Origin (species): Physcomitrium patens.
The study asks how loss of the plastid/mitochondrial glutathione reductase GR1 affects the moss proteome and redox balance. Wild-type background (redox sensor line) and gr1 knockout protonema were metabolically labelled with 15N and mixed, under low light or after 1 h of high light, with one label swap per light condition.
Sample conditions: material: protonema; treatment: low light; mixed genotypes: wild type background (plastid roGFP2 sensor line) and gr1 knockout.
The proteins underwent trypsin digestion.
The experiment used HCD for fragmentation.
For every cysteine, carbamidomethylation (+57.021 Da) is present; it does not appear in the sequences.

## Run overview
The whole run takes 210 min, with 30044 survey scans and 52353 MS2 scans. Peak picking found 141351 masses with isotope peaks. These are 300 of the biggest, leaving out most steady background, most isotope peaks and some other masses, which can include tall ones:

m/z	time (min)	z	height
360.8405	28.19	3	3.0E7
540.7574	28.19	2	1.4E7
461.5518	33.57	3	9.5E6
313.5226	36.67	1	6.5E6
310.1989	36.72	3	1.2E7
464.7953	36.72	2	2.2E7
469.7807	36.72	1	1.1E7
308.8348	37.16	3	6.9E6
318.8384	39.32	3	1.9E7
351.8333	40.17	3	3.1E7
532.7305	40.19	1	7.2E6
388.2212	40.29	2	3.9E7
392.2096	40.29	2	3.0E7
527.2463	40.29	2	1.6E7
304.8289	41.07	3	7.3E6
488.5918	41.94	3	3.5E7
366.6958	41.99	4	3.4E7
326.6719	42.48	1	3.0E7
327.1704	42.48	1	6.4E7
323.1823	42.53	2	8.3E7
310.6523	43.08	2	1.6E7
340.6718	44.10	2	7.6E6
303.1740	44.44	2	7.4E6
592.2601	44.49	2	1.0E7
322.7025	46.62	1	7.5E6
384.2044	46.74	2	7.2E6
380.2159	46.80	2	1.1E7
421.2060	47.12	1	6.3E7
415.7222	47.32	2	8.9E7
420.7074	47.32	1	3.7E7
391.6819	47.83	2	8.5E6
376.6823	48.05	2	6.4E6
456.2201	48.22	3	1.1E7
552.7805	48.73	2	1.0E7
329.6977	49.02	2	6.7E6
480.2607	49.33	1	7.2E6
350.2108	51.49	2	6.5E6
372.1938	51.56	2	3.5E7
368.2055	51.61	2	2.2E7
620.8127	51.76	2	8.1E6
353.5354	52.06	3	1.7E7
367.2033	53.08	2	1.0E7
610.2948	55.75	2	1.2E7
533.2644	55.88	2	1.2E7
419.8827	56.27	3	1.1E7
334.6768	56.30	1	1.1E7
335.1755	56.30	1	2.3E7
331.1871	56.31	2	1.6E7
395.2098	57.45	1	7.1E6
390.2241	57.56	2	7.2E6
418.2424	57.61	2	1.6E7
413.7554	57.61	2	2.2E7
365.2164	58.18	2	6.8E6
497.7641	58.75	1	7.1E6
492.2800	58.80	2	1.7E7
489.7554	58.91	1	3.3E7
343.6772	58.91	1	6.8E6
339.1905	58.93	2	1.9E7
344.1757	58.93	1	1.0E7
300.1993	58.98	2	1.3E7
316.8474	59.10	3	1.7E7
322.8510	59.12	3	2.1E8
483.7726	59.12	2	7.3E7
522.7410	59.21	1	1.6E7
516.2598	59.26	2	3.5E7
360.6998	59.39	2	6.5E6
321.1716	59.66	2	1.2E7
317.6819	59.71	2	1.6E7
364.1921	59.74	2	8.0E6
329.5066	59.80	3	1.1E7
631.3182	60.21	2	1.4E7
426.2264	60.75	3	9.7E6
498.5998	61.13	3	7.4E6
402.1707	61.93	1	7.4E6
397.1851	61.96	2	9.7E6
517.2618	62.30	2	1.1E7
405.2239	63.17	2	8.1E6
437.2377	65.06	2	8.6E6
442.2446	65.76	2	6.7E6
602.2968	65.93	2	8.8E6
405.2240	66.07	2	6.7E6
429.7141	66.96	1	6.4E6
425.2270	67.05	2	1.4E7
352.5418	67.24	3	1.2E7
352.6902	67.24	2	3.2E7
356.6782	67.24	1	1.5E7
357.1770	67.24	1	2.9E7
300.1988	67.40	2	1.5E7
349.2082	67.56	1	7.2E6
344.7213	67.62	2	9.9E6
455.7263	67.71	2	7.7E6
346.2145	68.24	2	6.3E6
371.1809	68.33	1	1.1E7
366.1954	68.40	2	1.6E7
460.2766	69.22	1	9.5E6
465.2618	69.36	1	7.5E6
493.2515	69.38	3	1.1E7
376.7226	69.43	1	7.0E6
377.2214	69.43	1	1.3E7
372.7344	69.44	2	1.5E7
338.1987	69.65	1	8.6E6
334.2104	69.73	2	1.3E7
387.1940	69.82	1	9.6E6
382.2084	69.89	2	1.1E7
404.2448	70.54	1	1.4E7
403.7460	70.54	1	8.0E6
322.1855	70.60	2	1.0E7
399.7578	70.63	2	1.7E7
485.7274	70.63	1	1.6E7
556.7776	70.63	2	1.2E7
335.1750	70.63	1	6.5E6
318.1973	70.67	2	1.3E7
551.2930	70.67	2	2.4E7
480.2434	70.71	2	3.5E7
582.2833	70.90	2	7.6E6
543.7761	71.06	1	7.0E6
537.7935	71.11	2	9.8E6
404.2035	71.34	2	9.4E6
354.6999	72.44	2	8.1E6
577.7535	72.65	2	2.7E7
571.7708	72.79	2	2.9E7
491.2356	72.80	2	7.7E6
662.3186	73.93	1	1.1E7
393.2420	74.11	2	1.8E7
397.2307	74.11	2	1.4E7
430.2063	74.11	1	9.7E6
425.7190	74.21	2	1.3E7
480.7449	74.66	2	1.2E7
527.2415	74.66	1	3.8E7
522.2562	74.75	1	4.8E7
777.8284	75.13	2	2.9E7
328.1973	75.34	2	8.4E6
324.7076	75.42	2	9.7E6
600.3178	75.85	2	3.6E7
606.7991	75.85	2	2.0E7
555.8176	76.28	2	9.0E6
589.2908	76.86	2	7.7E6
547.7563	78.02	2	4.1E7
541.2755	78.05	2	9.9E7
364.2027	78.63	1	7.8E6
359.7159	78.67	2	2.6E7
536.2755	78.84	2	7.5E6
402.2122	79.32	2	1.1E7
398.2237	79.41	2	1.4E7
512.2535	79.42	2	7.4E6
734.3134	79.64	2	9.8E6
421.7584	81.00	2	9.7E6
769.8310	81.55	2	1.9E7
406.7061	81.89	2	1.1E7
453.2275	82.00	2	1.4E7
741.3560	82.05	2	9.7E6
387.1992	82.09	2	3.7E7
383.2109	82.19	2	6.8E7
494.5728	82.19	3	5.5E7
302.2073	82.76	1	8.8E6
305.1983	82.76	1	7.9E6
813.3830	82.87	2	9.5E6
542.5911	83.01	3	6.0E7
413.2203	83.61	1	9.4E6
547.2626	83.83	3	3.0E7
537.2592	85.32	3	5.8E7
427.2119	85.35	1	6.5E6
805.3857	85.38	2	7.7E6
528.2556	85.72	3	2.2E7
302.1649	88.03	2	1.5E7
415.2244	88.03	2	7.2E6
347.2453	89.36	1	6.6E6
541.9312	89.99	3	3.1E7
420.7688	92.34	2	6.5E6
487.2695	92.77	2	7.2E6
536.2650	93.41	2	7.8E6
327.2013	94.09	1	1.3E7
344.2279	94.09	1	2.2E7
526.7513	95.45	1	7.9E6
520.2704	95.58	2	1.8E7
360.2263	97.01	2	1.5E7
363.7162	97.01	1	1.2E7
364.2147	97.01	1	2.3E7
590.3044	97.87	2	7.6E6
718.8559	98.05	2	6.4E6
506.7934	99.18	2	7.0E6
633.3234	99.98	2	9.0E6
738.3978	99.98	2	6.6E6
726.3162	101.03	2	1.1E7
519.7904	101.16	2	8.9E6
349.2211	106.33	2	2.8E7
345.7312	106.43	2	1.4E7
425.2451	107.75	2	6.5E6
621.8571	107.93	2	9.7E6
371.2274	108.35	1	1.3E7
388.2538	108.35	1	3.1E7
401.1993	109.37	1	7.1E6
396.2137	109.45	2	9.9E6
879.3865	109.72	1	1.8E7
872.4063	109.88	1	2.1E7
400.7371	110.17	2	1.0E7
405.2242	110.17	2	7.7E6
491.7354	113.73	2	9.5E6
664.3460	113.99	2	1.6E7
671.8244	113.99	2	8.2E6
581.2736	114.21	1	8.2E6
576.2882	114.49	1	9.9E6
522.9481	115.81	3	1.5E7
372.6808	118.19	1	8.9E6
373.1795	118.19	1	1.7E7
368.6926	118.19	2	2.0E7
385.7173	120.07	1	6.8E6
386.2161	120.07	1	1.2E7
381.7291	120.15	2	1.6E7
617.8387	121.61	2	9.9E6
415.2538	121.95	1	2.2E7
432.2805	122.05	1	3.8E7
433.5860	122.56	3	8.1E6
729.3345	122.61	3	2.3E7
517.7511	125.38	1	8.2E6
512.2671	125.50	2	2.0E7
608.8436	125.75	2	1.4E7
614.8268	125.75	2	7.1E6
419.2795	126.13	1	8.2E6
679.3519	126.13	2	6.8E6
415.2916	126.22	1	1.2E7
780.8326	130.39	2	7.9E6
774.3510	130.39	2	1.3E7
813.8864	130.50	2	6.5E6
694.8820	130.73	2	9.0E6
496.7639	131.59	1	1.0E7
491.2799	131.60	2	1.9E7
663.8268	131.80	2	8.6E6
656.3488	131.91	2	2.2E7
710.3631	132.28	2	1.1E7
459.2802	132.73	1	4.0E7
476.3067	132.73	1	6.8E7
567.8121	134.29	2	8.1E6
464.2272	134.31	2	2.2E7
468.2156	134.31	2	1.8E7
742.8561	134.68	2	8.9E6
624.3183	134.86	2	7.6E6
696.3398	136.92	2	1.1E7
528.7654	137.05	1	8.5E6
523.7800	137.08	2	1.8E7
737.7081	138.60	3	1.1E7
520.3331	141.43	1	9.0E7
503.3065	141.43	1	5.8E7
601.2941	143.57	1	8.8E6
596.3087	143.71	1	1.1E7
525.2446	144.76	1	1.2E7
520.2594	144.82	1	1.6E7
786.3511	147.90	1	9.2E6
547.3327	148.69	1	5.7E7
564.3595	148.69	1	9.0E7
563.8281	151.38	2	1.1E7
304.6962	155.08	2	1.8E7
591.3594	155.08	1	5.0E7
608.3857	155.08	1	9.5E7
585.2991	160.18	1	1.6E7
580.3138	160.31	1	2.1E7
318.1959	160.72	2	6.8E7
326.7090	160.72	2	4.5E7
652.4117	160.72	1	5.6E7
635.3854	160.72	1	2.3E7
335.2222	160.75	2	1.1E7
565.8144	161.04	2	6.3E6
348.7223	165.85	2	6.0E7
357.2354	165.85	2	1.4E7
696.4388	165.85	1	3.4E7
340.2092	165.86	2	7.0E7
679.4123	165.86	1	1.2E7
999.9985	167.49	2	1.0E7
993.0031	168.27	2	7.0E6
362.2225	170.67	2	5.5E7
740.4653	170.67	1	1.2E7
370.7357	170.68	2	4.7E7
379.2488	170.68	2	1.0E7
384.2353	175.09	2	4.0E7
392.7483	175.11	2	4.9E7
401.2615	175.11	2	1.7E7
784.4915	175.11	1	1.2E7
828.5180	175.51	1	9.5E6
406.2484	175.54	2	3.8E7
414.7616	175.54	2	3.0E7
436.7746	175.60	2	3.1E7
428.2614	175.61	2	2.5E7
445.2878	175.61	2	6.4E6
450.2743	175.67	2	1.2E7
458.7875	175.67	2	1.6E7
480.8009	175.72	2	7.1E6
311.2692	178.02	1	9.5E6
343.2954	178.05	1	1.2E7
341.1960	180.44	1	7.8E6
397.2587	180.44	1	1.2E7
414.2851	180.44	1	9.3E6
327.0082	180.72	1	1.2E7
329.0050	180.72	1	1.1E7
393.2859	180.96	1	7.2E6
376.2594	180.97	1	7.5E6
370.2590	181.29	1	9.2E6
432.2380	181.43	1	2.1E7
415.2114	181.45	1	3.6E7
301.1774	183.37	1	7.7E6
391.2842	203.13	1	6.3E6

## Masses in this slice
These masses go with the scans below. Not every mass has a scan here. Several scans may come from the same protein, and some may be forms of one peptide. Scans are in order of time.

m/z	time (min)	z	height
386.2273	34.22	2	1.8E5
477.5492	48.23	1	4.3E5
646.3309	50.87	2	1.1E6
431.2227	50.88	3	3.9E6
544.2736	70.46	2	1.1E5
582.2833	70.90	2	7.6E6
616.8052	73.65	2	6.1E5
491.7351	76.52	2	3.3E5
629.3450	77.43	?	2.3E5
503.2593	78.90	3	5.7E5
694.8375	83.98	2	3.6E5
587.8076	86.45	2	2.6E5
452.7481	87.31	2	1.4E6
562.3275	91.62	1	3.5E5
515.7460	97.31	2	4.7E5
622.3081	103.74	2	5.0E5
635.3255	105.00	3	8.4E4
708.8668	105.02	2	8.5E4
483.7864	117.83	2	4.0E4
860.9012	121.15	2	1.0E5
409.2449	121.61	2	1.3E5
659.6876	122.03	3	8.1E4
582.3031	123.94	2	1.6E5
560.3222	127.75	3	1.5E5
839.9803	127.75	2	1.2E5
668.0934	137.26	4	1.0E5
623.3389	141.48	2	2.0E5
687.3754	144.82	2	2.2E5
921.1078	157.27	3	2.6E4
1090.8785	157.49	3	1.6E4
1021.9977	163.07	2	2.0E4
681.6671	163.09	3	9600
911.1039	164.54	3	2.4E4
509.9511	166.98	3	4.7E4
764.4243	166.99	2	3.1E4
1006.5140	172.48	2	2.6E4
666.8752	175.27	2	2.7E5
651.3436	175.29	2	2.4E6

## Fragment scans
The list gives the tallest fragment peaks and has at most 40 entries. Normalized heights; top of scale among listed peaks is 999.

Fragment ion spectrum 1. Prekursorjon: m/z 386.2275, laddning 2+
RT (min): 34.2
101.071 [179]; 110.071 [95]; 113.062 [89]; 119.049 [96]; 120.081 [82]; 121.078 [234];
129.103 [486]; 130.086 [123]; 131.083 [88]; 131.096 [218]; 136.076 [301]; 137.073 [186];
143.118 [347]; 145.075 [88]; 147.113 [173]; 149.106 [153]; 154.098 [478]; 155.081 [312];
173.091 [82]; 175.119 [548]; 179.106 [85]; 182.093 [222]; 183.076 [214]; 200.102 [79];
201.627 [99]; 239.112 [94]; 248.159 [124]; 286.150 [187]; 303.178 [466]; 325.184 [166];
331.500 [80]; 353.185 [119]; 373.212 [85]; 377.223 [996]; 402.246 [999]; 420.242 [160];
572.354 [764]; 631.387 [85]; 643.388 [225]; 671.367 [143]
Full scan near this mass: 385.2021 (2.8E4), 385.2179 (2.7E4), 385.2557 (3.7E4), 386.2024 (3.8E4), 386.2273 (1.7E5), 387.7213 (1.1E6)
Assigned peaks:
a1 101.071
y1 175.119
b2-H2O 182.093
b2-NH3 183.076
b2 200.102
b3-H2O 239.112
y2-NH3 286.150
y2 303.178
b4-NH3 353.185
p-H2O^2 377.223
y3 402.246
y5 572.354
y6 643.388
Plausible peptides: {"QAGLVQR": "98%"}

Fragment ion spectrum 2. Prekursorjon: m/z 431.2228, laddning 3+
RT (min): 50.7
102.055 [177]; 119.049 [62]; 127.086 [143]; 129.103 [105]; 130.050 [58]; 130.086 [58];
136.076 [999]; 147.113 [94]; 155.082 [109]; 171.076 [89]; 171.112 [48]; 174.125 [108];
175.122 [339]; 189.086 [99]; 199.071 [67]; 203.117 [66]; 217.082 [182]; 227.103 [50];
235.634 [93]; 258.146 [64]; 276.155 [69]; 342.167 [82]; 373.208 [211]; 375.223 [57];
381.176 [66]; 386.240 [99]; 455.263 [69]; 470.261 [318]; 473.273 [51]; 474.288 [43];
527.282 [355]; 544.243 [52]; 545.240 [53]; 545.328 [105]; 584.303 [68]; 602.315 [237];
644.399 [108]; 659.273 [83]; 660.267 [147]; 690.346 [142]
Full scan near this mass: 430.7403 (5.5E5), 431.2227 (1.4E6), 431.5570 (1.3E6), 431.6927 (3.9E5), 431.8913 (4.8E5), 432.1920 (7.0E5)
Assigned peaks:
imm. E 102.055
int. GP-CO 127.086
y1-H2O 129.103
y1-NH3 130.086
imm. Y 136.076
y1 147.113
int. GP 155.082
int. SE-CO 189.086
int. SE-H2O 199.071
int. SE 217.082
int. PE 227.103
y4^2 235.634
y2-H2O 258.146
y2 276.155
y3 373.208
int. GPPE 381.176
b4 386.240
b5-H2O 455.263
y4 470.261
b5 473.273
y5 527.282
b6-H2O 584.303
b6 602.315
y6 690.346
Plausible peptides: {"KGSISEYGPPEK": "99%"}

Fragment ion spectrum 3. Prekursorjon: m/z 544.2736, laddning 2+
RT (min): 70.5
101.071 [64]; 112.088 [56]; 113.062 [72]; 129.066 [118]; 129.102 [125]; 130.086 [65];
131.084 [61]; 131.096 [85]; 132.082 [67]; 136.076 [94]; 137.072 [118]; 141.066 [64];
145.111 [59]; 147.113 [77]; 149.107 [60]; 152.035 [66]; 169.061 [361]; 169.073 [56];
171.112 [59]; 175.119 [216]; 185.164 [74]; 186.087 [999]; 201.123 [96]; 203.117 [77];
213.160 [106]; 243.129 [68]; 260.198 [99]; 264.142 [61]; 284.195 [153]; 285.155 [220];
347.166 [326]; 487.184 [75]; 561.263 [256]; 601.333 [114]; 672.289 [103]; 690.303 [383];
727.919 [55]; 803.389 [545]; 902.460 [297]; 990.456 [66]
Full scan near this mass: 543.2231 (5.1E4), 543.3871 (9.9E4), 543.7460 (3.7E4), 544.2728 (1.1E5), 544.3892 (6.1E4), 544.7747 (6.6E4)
Assigned peaks:
imm. Q 101.071
imm. R-NH3 112.088
b2-NH3 169.061
y1 175.119
int. VL-CO 185.164
b2 186.087
int. VL 213.160
b3 285.155
y3 347.166
y5 561.263
y6-H2O 672.289
y6 690.303
y7 803.389
y8 902.460
Plausible peptides: {"GQVLEVDGDR": "99%"}

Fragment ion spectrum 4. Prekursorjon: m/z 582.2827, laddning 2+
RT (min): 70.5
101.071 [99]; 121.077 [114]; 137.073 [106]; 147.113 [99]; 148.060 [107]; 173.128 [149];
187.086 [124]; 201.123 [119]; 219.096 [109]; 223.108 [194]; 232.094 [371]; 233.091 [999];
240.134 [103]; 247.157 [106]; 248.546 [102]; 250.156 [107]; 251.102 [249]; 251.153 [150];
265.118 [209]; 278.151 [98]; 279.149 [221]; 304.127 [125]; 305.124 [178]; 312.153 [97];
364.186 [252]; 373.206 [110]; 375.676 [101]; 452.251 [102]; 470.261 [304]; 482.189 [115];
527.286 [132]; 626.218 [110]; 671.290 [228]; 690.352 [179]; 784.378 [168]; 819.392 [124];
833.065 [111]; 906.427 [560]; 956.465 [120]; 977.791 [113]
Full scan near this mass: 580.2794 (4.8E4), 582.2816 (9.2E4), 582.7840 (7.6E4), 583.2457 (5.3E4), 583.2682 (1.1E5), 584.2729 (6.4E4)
Relative to scan 2, this peptide measures about 128.10 Da lighter. The peaks in common include scan 2's y1, y3, y4, y5 and y6.
Assigned peaks:
y1 147.113
b3-H2O 240.134
y3 373.206
y4-H2O 452.251
y4 470.261
y5 527.286
y6 690.352
y7 819.392
y8 906.427
Plausible peptides: {"GSISEYGPPEK": "99%"}

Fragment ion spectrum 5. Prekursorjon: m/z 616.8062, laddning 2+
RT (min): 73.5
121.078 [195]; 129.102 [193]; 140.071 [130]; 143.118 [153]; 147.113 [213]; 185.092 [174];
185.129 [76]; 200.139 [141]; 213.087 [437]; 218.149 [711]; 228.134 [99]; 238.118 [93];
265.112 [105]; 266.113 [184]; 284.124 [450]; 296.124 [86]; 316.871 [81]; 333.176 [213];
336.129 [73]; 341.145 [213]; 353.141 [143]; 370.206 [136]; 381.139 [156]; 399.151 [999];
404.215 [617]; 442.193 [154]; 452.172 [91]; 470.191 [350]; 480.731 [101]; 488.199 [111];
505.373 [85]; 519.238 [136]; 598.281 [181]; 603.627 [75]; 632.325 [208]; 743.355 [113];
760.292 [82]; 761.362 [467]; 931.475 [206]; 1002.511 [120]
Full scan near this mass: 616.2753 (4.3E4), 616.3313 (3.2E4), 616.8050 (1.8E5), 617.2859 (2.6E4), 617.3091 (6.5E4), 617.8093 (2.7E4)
Assigned peaks:
y1-H2O 129.102
y1 147.113
y2-H2O 200.139
b2-H2O 213.087
y2 218.149
b3-H2O 284.124
b4-H2O 341.145
y6 632.325
y7-H2O 743.355
y7 761.362
y9 931.475
y10 1002.511
Plausible peptides: {"ETAGIEAEDVAK": "98%"}

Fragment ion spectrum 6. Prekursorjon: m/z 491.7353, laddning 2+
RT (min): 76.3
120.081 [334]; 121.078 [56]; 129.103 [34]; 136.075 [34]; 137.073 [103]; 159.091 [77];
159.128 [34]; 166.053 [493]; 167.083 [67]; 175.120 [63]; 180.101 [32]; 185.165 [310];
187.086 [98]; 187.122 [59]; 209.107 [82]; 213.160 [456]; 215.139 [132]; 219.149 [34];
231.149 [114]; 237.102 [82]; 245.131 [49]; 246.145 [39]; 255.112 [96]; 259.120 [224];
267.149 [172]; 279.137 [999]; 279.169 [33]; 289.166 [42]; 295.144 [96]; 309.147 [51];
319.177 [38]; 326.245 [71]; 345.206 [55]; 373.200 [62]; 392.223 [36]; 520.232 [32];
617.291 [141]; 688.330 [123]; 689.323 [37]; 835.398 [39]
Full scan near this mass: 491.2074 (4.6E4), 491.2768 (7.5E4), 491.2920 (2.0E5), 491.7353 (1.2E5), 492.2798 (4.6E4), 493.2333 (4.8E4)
Assigned peaks:
imm. F 120.081
y1 175.120
a2 267.149
b2 295.144
y5^2 309.147
y4 520.232
y5 617.291
y6 688.330
y7 835.398
Plausible peptides: {"FFAPSEER": "90%"}

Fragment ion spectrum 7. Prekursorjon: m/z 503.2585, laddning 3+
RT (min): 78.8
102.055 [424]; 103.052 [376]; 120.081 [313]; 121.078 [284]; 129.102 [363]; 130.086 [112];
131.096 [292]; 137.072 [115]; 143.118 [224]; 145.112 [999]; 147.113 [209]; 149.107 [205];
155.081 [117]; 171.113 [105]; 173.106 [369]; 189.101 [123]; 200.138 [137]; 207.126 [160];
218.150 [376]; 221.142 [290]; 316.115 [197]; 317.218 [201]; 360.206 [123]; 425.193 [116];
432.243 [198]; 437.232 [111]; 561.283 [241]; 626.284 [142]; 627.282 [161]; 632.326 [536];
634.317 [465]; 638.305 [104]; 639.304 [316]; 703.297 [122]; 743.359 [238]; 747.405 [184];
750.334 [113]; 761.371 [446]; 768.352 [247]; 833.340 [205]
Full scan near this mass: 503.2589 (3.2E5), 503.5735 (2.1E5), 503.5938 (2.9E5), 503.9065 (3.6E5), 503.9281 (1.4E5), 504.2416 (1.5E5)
Against scan 5, the neutral mass is about 275.16 Da heavier. Recurring here: that scan's y1, y2, y6 and y7.
Assigned peaks:
imm. E 102.055
imm. F 120.081
y1-H2O 129.102
y1-NH3 130.086
y1 147.113
y2-H2O 200.138
y2 218.150
int. AED 316.115
y3 317.218
y4 432.243
y5 561.283
y6 632.326
b6 634.317
y7-H2O 743.359
b7 747.405
y7 761.371
Plausible peptides: {"FKETAGIEAEDVAK": "99%"}

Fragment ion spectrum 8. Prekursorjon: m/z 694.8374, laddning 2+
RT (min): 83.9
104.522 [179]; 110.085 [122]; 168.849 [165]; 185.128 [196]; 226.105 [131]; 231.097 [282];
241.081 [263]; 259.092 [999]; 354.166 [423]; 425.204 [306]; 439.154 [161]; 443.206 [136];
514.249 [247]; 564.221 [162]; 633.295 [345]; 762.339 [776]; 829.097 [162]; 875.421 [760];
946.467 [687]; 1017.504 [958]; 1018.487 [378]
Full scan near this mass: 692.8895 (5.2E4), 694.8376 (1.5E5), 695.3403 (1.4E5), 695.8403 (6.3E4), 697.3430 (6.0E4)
Assigned peaks:
int. IA 185.128
a2 231.097
b2-H2O 241.081
b2 259.092
b3-H2O 354.166
b4-H2O 425.204
b5 514.249
y6 633.295
y7 762.339
y8 875.421
y9 946.467
y10 1017.504
Plausible peptides: {"EEIAAIENGEASR": "99%"}

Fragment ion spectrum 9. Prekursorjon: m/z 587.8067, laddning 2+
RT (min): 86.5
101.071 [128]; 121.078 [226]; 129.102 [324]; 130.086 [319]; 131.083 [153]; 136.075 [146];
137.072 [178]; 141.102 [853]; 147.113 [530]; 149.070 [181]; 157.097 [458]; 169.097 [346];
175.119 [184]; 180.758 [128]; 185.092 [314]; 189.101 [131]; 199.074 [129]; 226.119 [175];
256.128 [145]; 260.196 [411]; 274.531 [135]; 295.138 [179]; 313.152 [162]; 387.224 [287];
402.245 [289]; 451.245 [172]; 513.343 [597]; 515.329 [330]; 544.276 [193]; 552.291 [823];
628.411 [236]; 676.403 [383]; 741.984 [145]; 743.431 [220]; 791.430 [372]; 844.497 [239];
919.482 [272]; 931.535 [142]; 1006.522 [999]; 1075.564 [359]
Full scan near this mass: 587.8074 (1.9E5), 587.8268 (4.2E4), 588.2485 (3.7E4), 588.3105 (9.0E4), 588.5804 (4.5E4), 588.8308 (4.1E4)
Assigned peaks:
imm. Q 101.071
y1-H2O 129.102
y1-NH3 130.086
imm. Y 136.075
a2 141.102
y1 147.113
int. GV 157.097
b2 169.097
int. PS 185.092
b3 256.128
y2 260.196
int. PSQ-H2O 295.138
int. PSQ 313.152
y8-H2O^2 451.245
y5 513.343
y10^2 552.291
y6 676.403
y7 791.430
y8 919.482
y9 1006.522
Plausible peptides: {"APSQDYPGVLK": "99%"}

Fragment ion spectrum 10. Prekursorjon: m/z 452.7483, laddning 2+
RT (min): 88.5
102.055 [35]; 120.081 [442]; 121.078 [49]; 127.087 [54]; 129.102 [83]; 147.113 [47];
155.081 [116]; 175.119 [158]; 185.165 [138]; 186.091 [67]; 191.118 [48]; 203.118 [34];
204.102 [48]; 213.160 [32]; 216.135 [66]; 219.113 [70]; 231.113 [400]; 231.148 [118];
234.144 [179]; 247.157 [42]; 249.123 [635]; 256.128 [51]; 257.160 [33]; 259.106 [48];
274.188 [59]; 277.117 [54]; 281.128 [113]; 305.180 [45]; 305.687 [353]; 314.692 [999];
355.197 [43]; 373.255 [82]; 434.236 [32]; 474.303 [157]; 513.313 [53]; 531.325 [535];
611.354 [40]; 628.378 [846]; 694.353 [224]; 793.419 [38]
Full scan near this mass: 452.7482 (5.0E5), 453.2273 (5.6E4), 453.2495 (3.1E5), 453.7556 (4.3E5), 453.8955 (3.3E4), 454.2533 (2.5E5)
Assigned peaks:
a1 102.055
imm. F 120.081
int. PG-CO 127.087
int. PG 155.081
y1 175.119
a2 249.123
int. PGT 256.128
y2-NH3 257.160
b2-H2O 259.106
y2 274.188
b2 277.117
y6-H2O^2 305.687
y6^2 314.692
int. PGTV 355.197
y3 373.255
y4 474.303
y5-H2O 513.313
y5 531.325
y6-NH3 611.354
y6 628.378
Plausible peptides: {"EFPGTVVR": "99%"}

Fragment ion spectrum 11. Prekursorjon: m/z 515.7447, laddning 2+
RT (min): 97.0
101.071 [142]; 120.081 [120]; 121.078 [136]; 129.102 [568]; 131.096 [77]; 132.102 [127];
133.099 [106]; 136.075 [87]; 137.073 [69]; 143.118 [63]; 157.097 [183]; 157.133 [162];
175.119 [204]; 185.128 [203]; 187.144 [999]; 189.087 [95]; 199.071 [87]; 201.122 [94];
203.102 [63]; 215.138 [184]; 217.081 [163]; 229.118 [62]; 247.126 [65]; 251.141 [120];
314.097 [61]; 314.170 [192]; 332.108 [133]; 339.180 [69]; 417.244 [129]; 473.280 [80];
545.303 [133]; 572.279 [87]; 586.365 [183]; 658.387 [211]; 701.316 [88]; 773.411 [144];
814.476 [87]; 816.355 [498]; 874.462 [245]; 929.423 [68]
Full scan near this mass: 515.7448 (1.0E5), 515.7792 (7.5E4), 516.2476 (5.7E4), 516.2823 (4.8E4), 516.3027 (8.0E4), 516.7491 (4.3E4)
Assigned peaks:
imm. F 120.081
imm. Y 136.075
y1 175.119
a2 187.144
b2 215.138
y4 572.279
y5 701.316
y6 816.355
y7 929.423
Plausible peptides: {"TLDEFYSR": "99%"}
Looks chimeric with: GVTDLQLER (2+, m/z 515.78): b2 157.097, y3 417.244, y4 545.303, y5 658.387, y6 773.411, y7 874.462

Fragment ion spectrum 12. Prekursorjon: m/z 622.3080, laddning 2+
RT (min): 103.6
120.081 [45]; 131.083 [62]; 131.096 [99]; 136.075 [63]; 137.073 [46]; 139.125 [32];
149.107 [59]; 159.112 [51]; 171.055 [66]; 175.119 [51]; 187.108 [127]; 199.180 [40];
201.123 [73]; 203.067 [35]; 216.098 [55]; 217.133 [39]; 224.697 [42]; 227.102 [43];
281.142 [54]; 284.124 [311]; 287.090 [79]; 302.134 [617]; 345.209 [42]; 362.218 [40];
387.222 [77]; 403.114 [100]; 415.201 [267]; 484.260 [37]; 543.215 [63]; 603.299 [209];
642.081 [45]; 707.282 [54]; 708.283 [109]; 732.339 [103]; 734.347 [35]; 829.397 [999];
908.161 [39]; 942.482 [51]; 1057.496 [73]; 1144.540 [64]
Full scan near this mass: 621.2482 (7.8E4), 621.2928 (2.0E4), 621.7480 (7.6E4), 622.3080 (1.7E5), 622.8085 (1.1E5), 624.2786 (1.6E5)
Assigned peaks:
a2 159.112
y1 175.119
b2 187.108
int. SD 203.067
int. PE 227.102
b3-H2O 284.124
b3 302.134
y7^2 415.201
y5 603.299
y6 732.339
y7 829.397
y8 942.482
y9 1057.496
y10 1144.540
Plausible peptides: {"VSDLPEGANWR": "99%"}

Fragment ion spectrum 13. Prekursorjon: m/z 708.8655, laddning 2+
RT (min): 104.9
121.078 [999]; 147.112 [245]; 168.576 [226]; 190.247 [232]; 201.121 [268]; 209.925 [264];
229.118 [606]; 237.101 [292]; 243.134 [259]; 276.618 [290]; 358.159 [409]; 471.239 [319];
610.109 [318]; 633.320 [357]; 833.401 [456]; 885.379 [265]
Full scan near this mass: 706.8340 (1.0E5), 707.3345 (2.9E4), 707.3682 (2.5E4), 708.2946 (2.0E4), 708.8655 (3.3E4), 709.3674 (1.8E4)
Assigned peaks:
y1 147.112
a2 201.121
b2 229.118
int. EL 243.134
b3 358.159
b4 471.239
y7 633.320
y9 833.401
Plausible peptides: {"VEELIEAGADGSVK": "90%"}

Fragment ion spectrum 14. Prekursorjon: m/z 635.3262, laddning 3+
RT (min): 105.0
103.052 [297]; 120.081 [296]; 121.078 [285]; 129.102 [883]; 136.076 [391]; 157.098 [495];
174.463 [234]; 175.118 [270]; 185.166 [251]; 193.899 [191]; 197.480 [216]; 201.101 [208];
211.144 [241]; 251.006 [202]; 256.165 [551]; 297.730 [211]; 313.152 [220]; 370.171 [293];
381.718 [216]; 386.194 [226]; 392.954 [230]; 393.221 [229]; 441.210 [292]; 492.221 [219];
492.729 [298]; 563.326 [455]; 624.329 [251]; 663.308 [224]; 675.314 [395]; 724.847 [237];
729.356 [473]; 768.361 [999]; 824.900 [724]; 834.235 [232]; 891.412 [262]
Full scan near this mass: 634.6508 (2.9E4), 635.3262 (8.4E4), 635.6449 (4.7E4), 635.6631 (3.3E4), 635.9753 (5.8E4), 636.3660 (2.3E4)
Assigned peaks:
a2 129.102
b2 157.098
y1 175.118
b3 256.165
y11^2 675.314
y12^2 724.847
y13^2 768.361
y14^2 824.900
y7 891.412
Plausible peptides: {"GVVLSVNTDKTDEEELR": "90%"}

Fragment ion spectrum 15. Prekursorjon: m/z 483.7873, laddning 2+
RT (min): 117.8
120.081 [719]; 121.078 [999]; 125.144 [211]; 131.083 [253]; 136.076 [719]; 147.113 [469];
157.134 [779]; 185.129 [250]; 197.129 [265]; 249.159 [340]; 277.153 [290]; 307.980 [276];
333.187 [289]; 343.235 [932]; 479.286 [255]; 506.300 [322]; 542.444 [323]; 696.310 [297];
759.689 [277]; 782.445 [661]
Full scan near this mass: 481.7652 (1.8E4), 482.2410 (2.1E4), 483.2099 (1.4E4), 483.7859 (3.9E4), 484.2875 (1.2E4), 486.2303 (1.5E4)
Assigned peaks:
imm. Y 136.076
y1 147.113
a2 157.134
b2 185.129
int. PV 197.129
int. LY-CO 249.159
int. LY 277.153
y3 343.235
y4 506.300
y6 782.445
Plausible peptides: {"ALYIYPVK": "95%"}

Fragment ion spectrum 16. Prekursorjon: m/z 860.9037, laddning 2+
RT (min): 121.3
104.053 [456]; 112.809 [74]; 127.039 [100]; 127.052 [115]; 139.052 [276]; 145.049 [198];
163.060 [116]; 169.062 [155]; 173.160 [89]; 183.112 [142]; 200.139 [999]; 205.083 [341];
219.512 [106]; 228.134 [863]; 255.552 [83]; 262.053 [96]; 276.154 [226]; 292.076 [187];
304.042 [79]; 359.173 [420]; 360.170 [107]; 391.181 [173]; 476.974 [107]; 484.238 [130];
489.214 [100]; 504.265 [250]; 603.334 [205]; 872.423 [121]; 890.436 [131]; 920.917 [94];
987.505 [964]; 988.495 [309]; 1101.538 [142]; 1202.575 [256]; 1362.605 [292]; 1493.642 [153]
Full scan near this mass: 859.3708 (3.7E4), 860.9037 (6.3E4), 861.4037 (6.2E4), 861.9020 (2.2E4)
Assigned peaks:
imm. M 104.053
a2 200.139
b2 228.134
y2 276.154
int. MC 292.076
b3 359.173
y3 391.181
int. PSAEV 484.238
y4 504.265
y5 603.334
y8-H2O 872.423
y8 890.436
y9 987.505
y10 1101.538
y11 1202.575
y12 1362.605
y13 1493.642
Plausible peptides: {"NLMCTNPSAEVIDEK": "90%"}

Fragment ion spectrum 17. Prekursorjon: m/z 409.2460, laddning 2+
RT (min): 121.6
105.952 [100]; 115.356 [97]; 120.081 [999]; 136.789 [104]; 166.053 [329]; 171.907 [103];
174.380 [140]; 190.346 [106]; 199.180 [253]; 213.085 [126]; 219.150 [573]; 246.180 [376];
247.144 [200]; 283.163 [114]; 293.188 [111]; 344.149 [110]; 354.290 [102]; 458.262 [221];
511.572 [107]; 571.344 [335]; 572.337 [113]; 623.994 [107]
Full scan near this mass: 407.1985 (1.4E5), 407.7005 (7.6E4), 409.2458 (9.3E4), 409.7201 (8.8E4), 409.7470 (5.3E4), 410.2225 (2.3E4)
Assigned peaks:
imm. F 120.081
a2 219.150
y2 246.180
b2 247.144
y4 458.262
y5 571.344
Plausible peptides: {"FVLPDVK": "95%"}

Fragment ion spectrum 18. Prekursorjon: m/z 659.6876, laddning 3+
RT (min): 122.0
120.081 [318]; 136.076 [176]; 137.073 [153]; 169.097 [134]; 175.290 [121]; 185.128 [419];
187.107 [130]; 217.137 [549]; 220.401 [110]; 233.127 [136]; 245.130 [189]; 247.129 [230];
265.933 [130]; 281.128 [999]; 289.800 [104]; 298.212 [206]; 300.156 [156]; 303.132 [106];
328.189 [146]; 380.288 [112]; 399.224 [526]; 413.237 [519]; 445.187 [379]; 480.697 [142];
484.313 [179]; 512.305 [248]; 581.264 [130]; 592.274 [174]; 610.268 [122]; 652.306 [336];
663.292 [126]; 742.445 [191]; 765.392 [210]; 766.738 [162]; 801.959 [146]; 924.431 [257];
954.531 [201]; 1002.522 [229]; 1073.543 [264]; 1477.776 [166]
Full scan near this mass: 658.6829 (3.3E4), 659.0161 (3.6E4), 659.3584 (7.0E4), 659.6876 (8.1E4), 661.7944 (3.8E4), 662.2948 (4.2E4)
Assigned peaks:
b5 581.264
b6 652.306
y7 742.445
b7 765.392
y9 954.531
Plausible peptides: {"HITDNAIVSAPDPNVTIAK at M+1": "70%"}

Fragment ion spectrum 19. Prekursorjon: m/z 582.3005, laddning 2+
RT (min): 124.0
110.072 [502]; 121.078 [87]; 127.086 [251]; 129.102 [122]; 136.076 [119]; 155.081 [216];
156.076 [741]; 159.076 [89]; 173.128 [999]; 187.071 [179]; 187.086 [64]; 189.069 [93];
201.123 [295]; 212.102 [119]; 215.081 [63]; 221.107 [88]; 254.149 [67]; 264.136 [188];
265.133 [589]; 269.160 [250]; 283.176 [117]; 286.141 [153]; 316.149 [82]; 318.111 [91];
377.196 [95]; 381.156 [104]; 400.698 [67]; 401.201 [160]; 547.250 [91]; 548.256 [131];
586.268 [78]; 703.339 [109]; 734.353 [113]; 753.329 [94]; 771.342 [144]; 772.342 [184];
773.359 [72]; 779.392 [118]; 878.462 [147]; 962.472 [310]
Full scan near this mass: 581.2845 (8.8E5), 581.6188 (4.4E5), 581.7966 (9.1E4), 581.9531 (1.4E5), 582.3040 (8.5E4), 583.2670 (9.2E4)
Assigned peaks:
y1-H2O 129.102
a2 159.076
b2 187.071
b3 286.141
y7 779.392
y8 878.462
Plausible peptides: {"DAVVVEADAFK": "90%"}

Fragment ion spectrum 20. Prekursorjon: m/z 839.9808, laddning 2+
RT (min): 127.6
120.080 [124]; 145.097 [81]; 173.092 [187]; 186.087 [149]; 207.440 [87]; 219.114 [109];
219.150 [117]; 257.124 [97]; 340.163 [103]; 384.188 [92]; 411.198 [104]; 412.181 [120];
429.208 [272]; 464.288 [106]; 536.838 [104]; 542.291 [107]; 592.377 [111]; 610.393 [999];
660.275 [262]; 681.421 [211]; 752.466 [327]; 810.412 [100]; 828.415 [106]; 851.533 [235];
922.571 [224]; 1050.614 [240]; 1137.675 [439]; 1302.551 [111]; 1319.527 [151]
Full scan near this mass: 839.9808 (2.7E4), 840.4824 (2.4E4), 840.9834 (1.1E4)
Assigned peaks:
a2 145.097
b2 173.092
int. AN 186.087
int. AAN 257.124
b4-H2O 340.163
b5-H2O 411.198
b5-NH3 412.181
b5 429.208
int. PPVAV 464.288
b6 542.291
y6 610.393
y7 681.421
y8 752.466
b10-H2O 810.412
b10 828.415
y9 851.533
y10 922.571
y12 1050.614
y13 1137.675
Plausible peptides: {"TAANALSGAAVAAPPVAVK": "99%"}

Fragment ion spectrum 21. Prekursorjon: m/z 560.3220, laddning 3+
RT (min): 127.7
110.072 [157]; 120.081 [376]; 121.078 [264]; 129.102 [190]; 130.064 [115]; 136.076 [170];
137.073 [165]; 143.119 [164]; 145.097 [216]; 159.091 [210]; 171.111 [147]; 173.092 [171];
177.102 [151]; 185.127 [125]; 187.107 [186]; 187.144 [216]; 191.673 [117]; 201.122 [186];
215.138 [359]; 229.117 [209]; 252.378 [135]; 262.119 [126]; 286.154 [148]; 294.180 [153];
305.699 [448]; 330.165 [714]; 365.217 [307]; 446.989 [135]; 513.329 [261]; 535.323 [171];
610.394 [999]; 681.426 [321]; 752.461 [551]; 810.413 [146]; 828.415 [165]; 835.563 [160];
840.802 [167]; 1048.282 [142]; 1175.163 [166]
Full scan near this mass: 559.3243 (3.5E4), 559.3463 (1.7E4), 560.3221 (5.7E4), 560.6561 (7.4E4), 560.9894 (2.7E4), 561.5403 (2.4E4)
Same neutral mass as scan 20, in a different charge state and at about the same time. Shared peaks include scan 20's b2, b10, y6, y7 and y8.
Assigned peaks:
y1-H2O 129.102
a2 145.097
b2 173.092
int. PPV 294.180
y6^2 305.699
int. APPV 365.217
y6 610.394
y7 681.426
y8 752.461
b10-H2O 810.413
b10 828.415
Plausible peptides: {"TAANALSGAAVAAPPVAVK": "90%"}

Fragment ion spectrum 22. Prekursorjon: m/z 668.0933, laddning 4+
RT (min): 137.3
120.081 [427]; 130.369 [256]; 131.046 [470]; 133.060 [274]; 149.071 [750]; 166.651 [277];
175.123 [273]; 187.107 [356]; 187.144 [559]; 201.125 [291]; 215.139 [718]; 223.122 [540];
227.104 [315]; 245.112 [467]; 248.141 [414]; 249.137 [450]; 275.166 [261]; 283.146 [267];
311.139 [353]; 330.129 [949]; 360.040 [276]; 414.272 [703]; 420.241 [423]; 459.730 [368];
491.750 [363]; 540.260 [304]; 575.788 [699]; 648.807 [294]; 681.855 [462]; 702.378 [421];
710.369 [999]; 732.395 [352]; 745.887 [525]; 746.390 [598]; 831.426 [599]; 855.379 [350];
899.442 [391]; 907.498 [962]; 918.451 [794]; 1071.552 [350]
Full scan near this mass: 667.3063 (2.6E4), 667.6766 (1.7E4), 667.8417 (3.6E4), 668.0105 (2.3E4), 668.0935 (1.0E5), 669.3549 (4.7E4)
Assigned peaks:
a2 187.144
y2-NH3 201.125
b2 215.139
y4 414.272
y8^2 459.730
b10^2 540.260
b11^2 575.788
b13^2 681.855
b14^2 710.369
b15^2 745.887
b15^2 isotope 746.390
y8 918.451
Plausible peptides: {"TLVAYHEAGHALVGALM[Oxidation]PEYDPVAK at M+1": "90%"}

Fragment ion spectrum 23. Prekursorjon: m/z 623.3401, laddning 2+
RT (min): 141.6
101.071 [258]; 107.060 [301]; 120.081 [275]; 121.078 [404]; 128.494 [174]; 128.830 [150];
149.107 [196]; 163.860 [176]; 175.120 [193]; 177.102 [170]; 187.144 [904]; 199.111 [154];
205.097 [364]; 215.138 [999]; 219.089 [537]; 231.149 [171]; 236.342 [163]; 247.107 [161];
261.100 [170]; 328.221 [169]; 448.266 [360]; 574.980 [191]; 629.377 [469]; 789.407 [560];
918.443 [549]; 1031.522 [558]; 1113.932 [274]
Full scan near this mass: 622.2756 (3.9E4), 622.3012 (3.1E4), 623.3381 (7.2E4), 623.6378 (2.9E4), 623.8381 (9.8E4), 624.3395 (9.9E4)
Assigned peaks:
imm. F 120.081
y1 175.120
a2 187.144
b2 215.138
b3 328.221
y5 629.377
y6 789.407
y7 918.443
y8 1031.522
Plausible peptides: {"TLIECPIFPR": "99%"}

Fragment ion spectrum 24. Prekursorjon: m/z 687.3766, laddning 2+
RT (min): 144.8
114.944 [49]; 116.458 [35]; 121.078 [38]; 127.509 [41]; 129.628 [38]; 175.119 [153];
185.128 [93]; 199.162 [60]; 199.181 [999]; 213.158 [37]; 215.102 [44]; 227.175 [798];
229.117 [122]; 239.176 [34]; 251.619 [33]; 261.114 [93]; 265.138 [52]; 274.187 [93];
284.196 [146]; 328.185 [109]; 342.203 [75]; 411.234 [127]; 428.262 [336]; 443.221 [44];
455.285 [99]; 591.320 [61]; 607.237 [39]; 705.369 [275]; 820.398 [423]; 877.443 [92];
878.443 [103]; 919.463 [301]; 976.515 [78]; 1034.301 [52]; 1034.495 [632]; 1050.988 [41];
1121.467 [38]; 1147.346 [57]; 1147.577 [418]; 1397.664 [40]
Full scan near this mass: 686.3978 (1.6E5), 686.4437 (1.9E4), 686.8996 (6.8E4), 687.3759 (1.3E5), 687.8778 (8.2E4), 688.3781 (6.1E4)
Assigned peaks:
y1 175.119
a2 199.181
int. DV 215.102
b2 227.175
int. ID 229.117
y2 274.187
int. IDV 328.185
int. LID 342.203
y4-NH3 411.234
y4 428.262
b4 455.285
y5 591.320
y6 705.369
y7 820.398
y8 919.463
y9 1034.495
y10 1147.577
Plausible peptides: {"LLIDVDNYPGVR": "99%"}

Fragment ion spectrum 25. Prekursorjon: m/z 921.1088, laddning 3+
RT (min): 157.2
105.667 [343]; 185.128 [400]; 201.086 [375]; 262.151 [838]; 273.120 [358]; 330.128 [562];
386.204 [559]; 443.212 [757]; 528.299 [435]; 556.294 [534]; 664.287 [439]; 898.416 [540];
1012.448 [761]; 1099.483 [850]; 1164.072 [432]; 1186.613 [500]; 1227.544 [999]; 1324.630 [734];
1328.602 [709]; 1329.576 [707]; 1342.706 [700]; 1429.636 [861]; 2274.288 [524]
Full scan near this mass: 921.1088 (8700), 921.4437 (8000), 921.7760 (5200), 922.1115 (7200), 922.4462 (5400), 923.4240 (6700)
Assigned peaks:
b2 185.128
int. AE 201.086
y2 262.151
int. ASN 273.120
int. AEE 330.128
b4 443.212
a5 528.299
b5 556.294
y7 898.416
y8 1012.448
y9 1099.483
y11 1227.544
y24^2 1324.630
y12 1328.602
y13 1429.636
Plausible peptides: {"IAEELIYGTENVTTGASNDFM[Oxidation]QVSR": "90%"}

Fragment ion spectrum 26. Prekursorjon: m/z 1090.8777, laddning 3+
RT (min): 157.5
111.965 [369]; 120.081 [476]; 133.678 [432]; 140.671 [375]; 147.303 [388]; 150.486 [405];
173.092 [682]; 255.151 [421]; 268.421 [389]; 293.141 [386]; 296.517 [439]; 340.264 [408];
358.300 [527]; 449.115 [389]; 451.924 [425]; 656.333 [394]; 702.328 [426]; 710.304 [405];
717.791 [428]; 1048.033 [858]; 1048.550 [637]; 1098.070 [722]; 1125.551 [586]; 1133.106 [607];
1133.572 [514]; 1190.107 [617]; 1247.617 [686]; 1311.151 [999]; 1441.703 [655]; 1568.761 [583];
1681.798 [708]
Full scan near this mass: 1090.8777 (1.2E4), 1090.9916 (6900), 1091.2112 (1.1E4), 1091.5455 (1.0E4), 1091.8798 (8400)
Assigned peaks:
imm. F 120.081
b2 173.092
y2-NH3 293.141
y11^2 656.333
y20^2 1048.033
y9 1125.551
y22^2 1133.106
y23^2 1190.107
y25^2 1311.151
y28^2 1441.703
y14 1568.761
Plausible peptides: {"TASEGGFQNNAVATAAVLDAASVEVNGRPYYK": "90%"}

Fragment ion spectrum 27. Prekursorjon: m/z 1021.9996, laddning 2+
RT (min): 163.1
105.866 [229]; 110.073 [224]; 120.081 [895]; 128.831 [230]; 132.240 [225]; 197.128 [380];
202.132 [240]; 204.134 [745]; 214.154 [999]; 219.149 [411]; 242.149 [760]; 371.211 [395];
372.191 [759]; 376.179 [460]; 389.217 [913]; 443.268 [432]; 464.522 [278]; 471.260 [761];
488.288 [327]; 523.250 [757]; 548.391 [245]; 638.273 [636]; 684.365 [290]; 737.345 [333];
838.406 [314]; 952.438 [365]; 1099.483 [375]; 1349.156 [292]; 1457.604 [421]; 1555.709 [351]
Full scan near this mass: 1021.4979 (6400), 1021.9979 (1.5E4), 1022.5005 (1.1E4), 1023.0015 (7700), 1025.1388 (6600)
Assigned peaks:
imm. F 120.081
y2 204.134
a2 214.154
b2 242.149
b3-H2O 371.211
b3-NH3 372.191
y4 376.179
b3 389.217
b4-NH3 471.260
b4 488.288
y5 523.250
y6 638.273
b6-H2O 684.365
y7 737.345
y8 838.406
y9 952.438
y14 1555.709
Plausible peptides: {"QLFVVDNQFNTVDFGDGK": "99%"}

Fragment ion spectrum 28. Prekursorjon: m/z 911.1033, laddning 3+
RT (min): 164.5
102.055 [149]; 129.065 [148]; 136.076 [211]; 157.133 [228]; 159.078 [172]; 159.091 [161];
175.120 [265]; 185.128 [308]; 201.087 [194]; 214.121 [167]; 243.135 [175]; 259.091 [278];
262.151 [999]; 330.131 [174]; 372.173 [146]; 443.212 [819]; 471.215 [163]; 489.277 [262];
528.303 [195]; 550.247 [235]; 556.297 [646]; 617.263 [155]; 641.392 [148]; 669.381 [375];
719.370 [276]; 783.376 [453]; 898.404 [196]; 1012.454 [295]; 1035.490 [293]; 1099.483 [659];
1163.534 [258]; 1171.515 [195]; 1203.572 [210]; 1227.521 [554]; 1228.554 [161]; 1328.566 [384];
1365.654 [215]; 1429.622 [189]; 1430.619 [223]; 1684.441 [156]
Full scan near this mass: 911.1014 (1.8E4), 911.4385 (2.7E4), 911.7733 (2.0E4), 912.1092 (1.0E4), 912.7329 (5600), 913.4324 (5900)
Assigned peaks:
imm. E 102.055
int. GA 129.065
imm. Y 136.076
a2 157.133
int. TG 159.078
y1 175.120
b2 185.128
int. AE 201.087
int. EL 243.135
int. EE 259.091
y2 262.151
int. AEE 330.131
int. EEL 372.173
b4 443.212
y4 489.277
a5 528.303
y9^2 550.247
b5 556.297
b6 669.381
y6 783.376
y7 898.404
y8 1012.454
y9-CH4SO 1035.490
y9 1099.483
y11-CH4SO 1163.534
b11 1203.572
y11 1227.521
y12 1328.566
y13 1429.622
y13 isotope 1430.619
Plausible peptides: {"IAEELIYGAENVTTGASNDFM[Oxidation]QVSR": "99%"}

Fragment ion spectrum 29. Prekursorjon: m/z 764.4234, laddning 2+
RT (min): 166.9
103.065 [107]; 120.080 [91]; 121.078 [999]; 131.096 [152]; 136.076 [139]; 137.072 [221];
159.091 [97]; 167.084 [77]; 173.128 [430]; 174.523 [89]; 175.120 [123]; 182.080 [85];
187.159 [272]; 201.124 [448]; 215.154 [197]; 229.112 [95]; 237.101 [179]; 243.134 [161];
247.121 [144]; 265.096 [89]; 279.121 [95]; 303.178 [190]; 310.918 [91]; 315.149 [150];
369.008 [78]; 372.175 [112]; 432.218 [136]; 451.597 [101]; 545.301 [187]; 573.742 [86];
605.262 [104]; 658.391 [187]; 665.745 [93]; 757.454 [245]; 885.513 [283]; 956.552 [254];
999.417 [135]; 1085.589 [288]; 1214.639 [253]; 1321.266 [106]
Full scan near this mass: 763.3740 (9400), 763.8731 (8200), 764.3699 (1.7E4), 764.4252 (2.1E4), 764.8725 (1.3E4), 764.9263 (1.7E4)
Assigned peaks:
a2 173.128
y1 175.120
b2 201.124
int. LE 243.134
y2 303.178
int. LEE 372.175
y3 432.218
y4 545.301
y5 658.391
y6 757.454
y7 885.513
y8 956.552
y9 1085.589
y10 1214.639
Plausible peptides: {"SLLEEAQVIIEQR": "99%"}

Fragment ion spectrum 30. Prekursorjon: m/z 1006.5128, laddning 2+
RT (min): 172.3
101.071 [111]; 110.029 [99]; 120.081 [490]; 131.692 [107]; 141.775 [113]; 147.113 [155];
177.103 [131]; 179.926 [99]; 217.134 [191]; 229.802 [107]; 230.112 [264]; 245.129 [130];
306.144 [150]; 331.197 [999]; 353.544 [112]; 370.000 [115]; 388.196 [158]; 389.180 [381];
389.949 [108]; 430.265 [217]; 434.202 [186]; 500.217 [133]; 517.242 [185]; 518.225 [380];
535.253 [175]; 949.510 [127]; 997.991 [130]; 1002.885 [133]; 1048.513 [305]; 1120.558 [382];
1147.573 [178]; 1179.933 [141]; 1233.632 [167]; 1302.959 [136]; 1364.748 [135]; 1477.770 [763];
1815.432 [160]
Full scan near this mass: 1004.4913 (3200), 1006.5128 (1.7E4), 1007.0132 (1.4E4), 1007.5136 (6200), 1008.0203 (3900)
Assigned peaks:
a1 101.071
imm. F 120.081
y1 147.113
int. PF-CO 217.134
b2 230.112
int. PF 245.129
int. TGF 306.144
y3 331.197
y4 430.265
b4 434.202
b5-H2O 517.242
b5-NH3 518.225
b5 535.253
y9 949.510
p-NH3^2 997.991
b11 1120.558
y12 1233.632
y14 1477.770
Plausible peptides: {"QTGFTPFIGNGFSLDVPSK": "99%"}

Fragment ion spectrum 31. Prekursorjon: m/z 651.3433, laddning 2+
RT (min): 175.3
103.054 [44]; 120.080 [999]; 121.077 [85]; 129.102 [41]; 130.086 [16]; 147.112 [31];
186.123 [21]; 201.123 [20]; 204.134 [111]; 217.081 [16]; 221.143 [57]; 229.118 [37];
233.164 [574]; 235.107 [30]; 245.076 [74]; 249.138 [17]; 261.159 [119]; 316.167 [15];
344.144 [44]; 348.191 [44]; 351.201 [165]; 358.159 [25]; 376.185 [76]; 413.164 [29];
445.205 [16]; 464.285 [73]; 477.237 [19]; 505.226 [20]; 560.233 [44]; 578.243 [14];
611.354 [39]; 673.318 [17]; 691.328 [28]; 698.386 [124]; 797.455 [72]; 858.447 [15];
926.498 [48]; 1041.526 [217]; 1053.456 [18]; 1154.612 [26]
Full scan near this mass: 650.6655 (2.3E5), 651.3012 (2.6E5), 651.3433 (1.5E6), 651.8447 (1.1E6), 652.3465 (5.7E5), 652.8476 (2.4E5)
Assigned peaks:
imm. F 120.080
y1-H2O 129.102
y1-NH3 130.086
y1 147.112
y2-H2O 186.123
int. LD-CO 201.123
y2 204.134
int. DE-CO 217.081
int. LD 229.118
a2 233.164
int. SF 235.107
int. DE 245.076
b2 261.159
int. DEV 344.144
a3 348.191
y3 351.201
int. LDE 358.159
b3 376.185
y4 464.285
b4 505.226
y5 611.354
b6-H2O 673.318
b6 691.328
y6 698.386
y7 797.455
y8 926.498
y9 1041.526
y10 1154.612
Plausible peptides: {"FLDEVSFLFGK": "99%"}

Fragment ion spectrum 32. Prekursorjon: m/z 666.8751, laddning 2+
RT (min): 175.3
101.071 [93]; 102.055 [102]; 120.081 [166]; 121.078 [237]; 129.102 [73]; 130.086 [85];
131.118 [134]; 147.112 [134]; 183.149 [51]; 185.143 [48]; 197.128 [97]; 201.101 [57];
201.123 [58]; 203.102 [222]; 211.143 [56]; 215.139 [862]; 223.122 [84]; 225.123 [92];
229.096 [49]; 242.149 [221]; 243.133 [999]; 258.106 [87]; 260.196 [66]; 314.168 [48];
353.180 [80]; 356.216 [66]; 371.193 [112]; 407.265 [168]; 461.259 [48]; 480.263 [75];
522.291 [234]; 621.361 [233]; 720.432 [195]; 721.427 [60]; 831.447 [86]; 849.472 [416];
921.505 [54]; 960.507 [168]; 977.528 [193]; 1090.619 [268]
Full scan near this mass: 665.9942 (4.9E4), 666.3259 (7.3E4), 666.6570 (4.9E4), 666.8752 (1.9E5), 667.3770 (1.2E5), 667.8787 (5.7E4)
Assigned peaks:
imm. Q 101.071
imm. E 102.055
imm. F 120.081
y1-H2O 129.102
y1-NH3 130.086
y1 147.112
a2 215.139
b2-H2O 225.123
int. LQ 242.149
b2 243.133
int. QE 258.106
y2 260.196
int. VVD 314.168
int. ELQ-H2O 353.180
b3 356.216
int. ELQ 371.193
y3 407.265
y8-H2O^2 480.263
y4 522.291
y5 621.361
y6 720.432
y7 849.472
y8-NH3 960.507
y8 977.528
y9 1090.619
Plausible peptides: {"LELQEVVDFLK": "99%"}

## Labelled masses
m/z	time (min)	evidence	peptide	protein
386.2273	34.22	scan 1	QAGLVQR	Vacuolar proton pump subunit B (A0A2K1J004)
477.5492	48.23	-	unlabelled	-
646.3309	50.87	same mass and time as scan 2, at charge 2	KGSISEYGPPEK	23 kDa subunit of oxygen evolving system of photosystem II (A0A2K1JUF3)
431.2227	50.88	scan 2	KGSISEYGPPEK	23 kDa subunit of oxygen evolving system of photosystem II (A0A2K1JUF3)
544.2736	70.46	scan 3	GQVLEVDGDR	Vacuolar proton pump subunit B (A0A2K1J004)
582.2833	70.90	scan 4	GSISEYGPPEK	23 kDa subunit of oxygen evolving system of photosystem II (A0A2K1JUF3)
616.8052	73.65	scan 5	ETAGIEAEDVAK	Glycine cleavage system P protein (A9RLL8)
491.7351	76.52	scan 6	FFAPSEER	AAA+ ATPase domain-containing protein (A0A7I4CKH4)
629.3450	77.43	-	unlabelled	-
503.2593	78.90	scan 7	FKETAGIEAEDVAK	Glycine cleavage system P protein (A9RLL8)
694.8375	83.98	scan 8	EEIAAIENGEASR	Glycine cleavage system P protein (A9RLL8)
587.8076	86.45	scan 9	APSQDYPGVLK	Nitronate monooxygenase domain-containing protein (A9TGK4)
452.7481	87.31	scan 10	EFPGTVVR	23 kDa subunit of oxygen evolving system of photosystem II (A0A2K1JUF3)
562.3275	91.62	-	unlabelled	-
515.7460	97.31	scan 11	TLDEFYSR	Vacuolar proton pump subunit B (A0A2K1J004)
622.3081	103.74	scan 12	VSDLPEGANWR	a variant or close relative of AAA+ ATPase domain-containing protein (A0A7I4CKH4)
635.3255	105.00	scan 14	GVVLSVNTDKTDEEELR	PpGH3L1
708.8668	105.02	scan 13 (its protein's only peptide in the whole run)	VEELIEAGADGSVK	Uncharacterized protein (A0A2K1KJZ4) (rests on one peptide)
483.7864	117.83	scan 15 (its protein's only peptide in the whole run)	ALYIYPVK	MOSC domain-containing protein (A0A2K1IU42) (rests on one peptide)
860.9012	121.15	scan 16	NLMCTNPSAEVIDEK	Glycine cleavage system P protein (A9RLL8)
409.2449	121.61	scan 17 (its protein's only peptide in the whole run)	FVLPDVK	Phosphoribosylaminoimidazole-succinocarboxamide synthase, chloroplastic (A0A2K1IIP9) (rests on one peptide)
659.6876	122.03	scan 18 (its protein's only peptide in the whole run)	HITDNAIVSAPDPNVTIAK at M+1 (uncertain)	Phosphoribosylaminoimidazole-succinocarboxamide synthase, chloroplastic (A0A2K1IIP9), if the peptide is right (rests on one peptide)
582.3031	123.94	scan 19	DAVVVEADAFK	Zeta toxin domain-containing protein (A0A2K1L007)
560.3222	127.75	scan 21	TAANALSGAAVAAPPVAVK	a variant or close relative of AAA+ ATPase domain-containing protein (A0A7I4CKH4)
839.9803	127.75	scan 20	TAANALSGAAVAAPPVAVK	a variant or close relative of AAA+ ATPase domain-containing protein (A0A7I4CKH4)
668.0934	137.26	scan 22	TLVAYHEAGHALVGALM[Oxidation]PEYDPVAK at M+1	AAA+ ATPase domain-containing protein (A0A7I4CKH4)
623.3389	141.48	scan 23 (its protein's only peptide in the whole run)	TLIECPIFPR	Uncharacterized protein (A0A2K1L9A1) (rests on one peptide)
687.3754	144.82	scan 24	LLIDVDNYPGVR	Zeta toxin domain-containing protein (A0A2K1L007)
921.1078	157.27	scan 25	IAEELIYGTENVTTGASNDFM[Oxidation]QVSR	AAA+ ATPase domain-containing protein (A0A7I4CKH4)
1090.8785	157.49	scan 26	TASEGGFQNNAVATAAVLDAASVEVNGRPYYK	23 kDa subunit of oxygen evolving system of photosystem II (A0A2K1JUF3)
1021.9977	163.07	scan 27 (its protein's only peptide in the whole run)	QLFVVDNQFNTVDFGDGK	Uncharacterized protein (A0A7I4C0V9) (rests on one peptide)
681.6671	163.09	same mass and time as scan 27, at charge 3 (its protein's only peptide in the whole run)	QLFVVDNQFNTVDFGDGK	Uncharacterized protein (A0A7I4C0V9) (rests on one peptide)
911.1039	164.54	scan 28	IAEELIYGAENVTTGASNDFM[Oxidation]QVSR	a variant or close relative of AAA+ ATPase domain-containing protein (A0A7I4CKH4)
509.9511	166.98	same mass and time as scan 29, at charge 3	SLLEEAQVIIEQR	Nitronate monooxygenase domain-containing protein (A9TGK4)
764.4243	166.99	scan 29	SLLEEAQVIIEQR	Nitronate monooxygenase domain-containing protein (A9TGK4)
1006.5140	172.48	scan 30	QTGFTPFIGNGFSLDVPSK	23 kDa subunit of oxygen evolving system of photosystem II (A0A2K1JUF3)
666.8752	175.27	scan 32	LELQEVVDFLK	AAA+ ATPase domain-containing protein (A0A7I4CKH4)
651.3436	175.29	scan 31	FLDEVSFLFGK	23 kDa subunit of oxygen evolving system of photosystem II (A0A2K1JUF3)

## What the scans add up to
- Scans 1, 3 and 11: 3 peptides of Vacuolar proton pump subunit B (LOC112295585, A0A2K1J004). These scans cover residues 56-65, 181-187 and 476-483 of its 487 residues.
- Scans 2, 4, 10, 26, 30 and 31: 6 peptides of 23 kDa subunit of oxygen evolving system of photosystem II (LOC112288622, A0A2K1JUF3). These scans cover residues 99-117, 125-132, 152-174 and 181-212 of its 270 residues.
- Scans 5, 7, 8 and 16: 4 peptides of Glycine cleavage system P protein (LOC112293875, A9RLL8). These scans cover residues 893-906, 951-963 and 1019-1033 of its 1038 residues.
- Scans 6, 12, 20, 21, 22, 25, 28 and 32: 7 peptides of AAA+ ATPase domain-containing protein (LOC112275813, A0A7I4CKH4) or of its close relatives.
- Scans 9 and 29: 2 peptides of Nitronate monooxygenase domain-containing protein (LOC112279038, A9TGK4). These scans cover residues 43-53 and 320-332 of its 349 residues.
- Scans 19 and 24: 2 peptides of Zeta toxin domain-containing protein (LOC112276807, A0A2K1L007). These scans cover residues 242-252 and 447-458 of its 534 residues.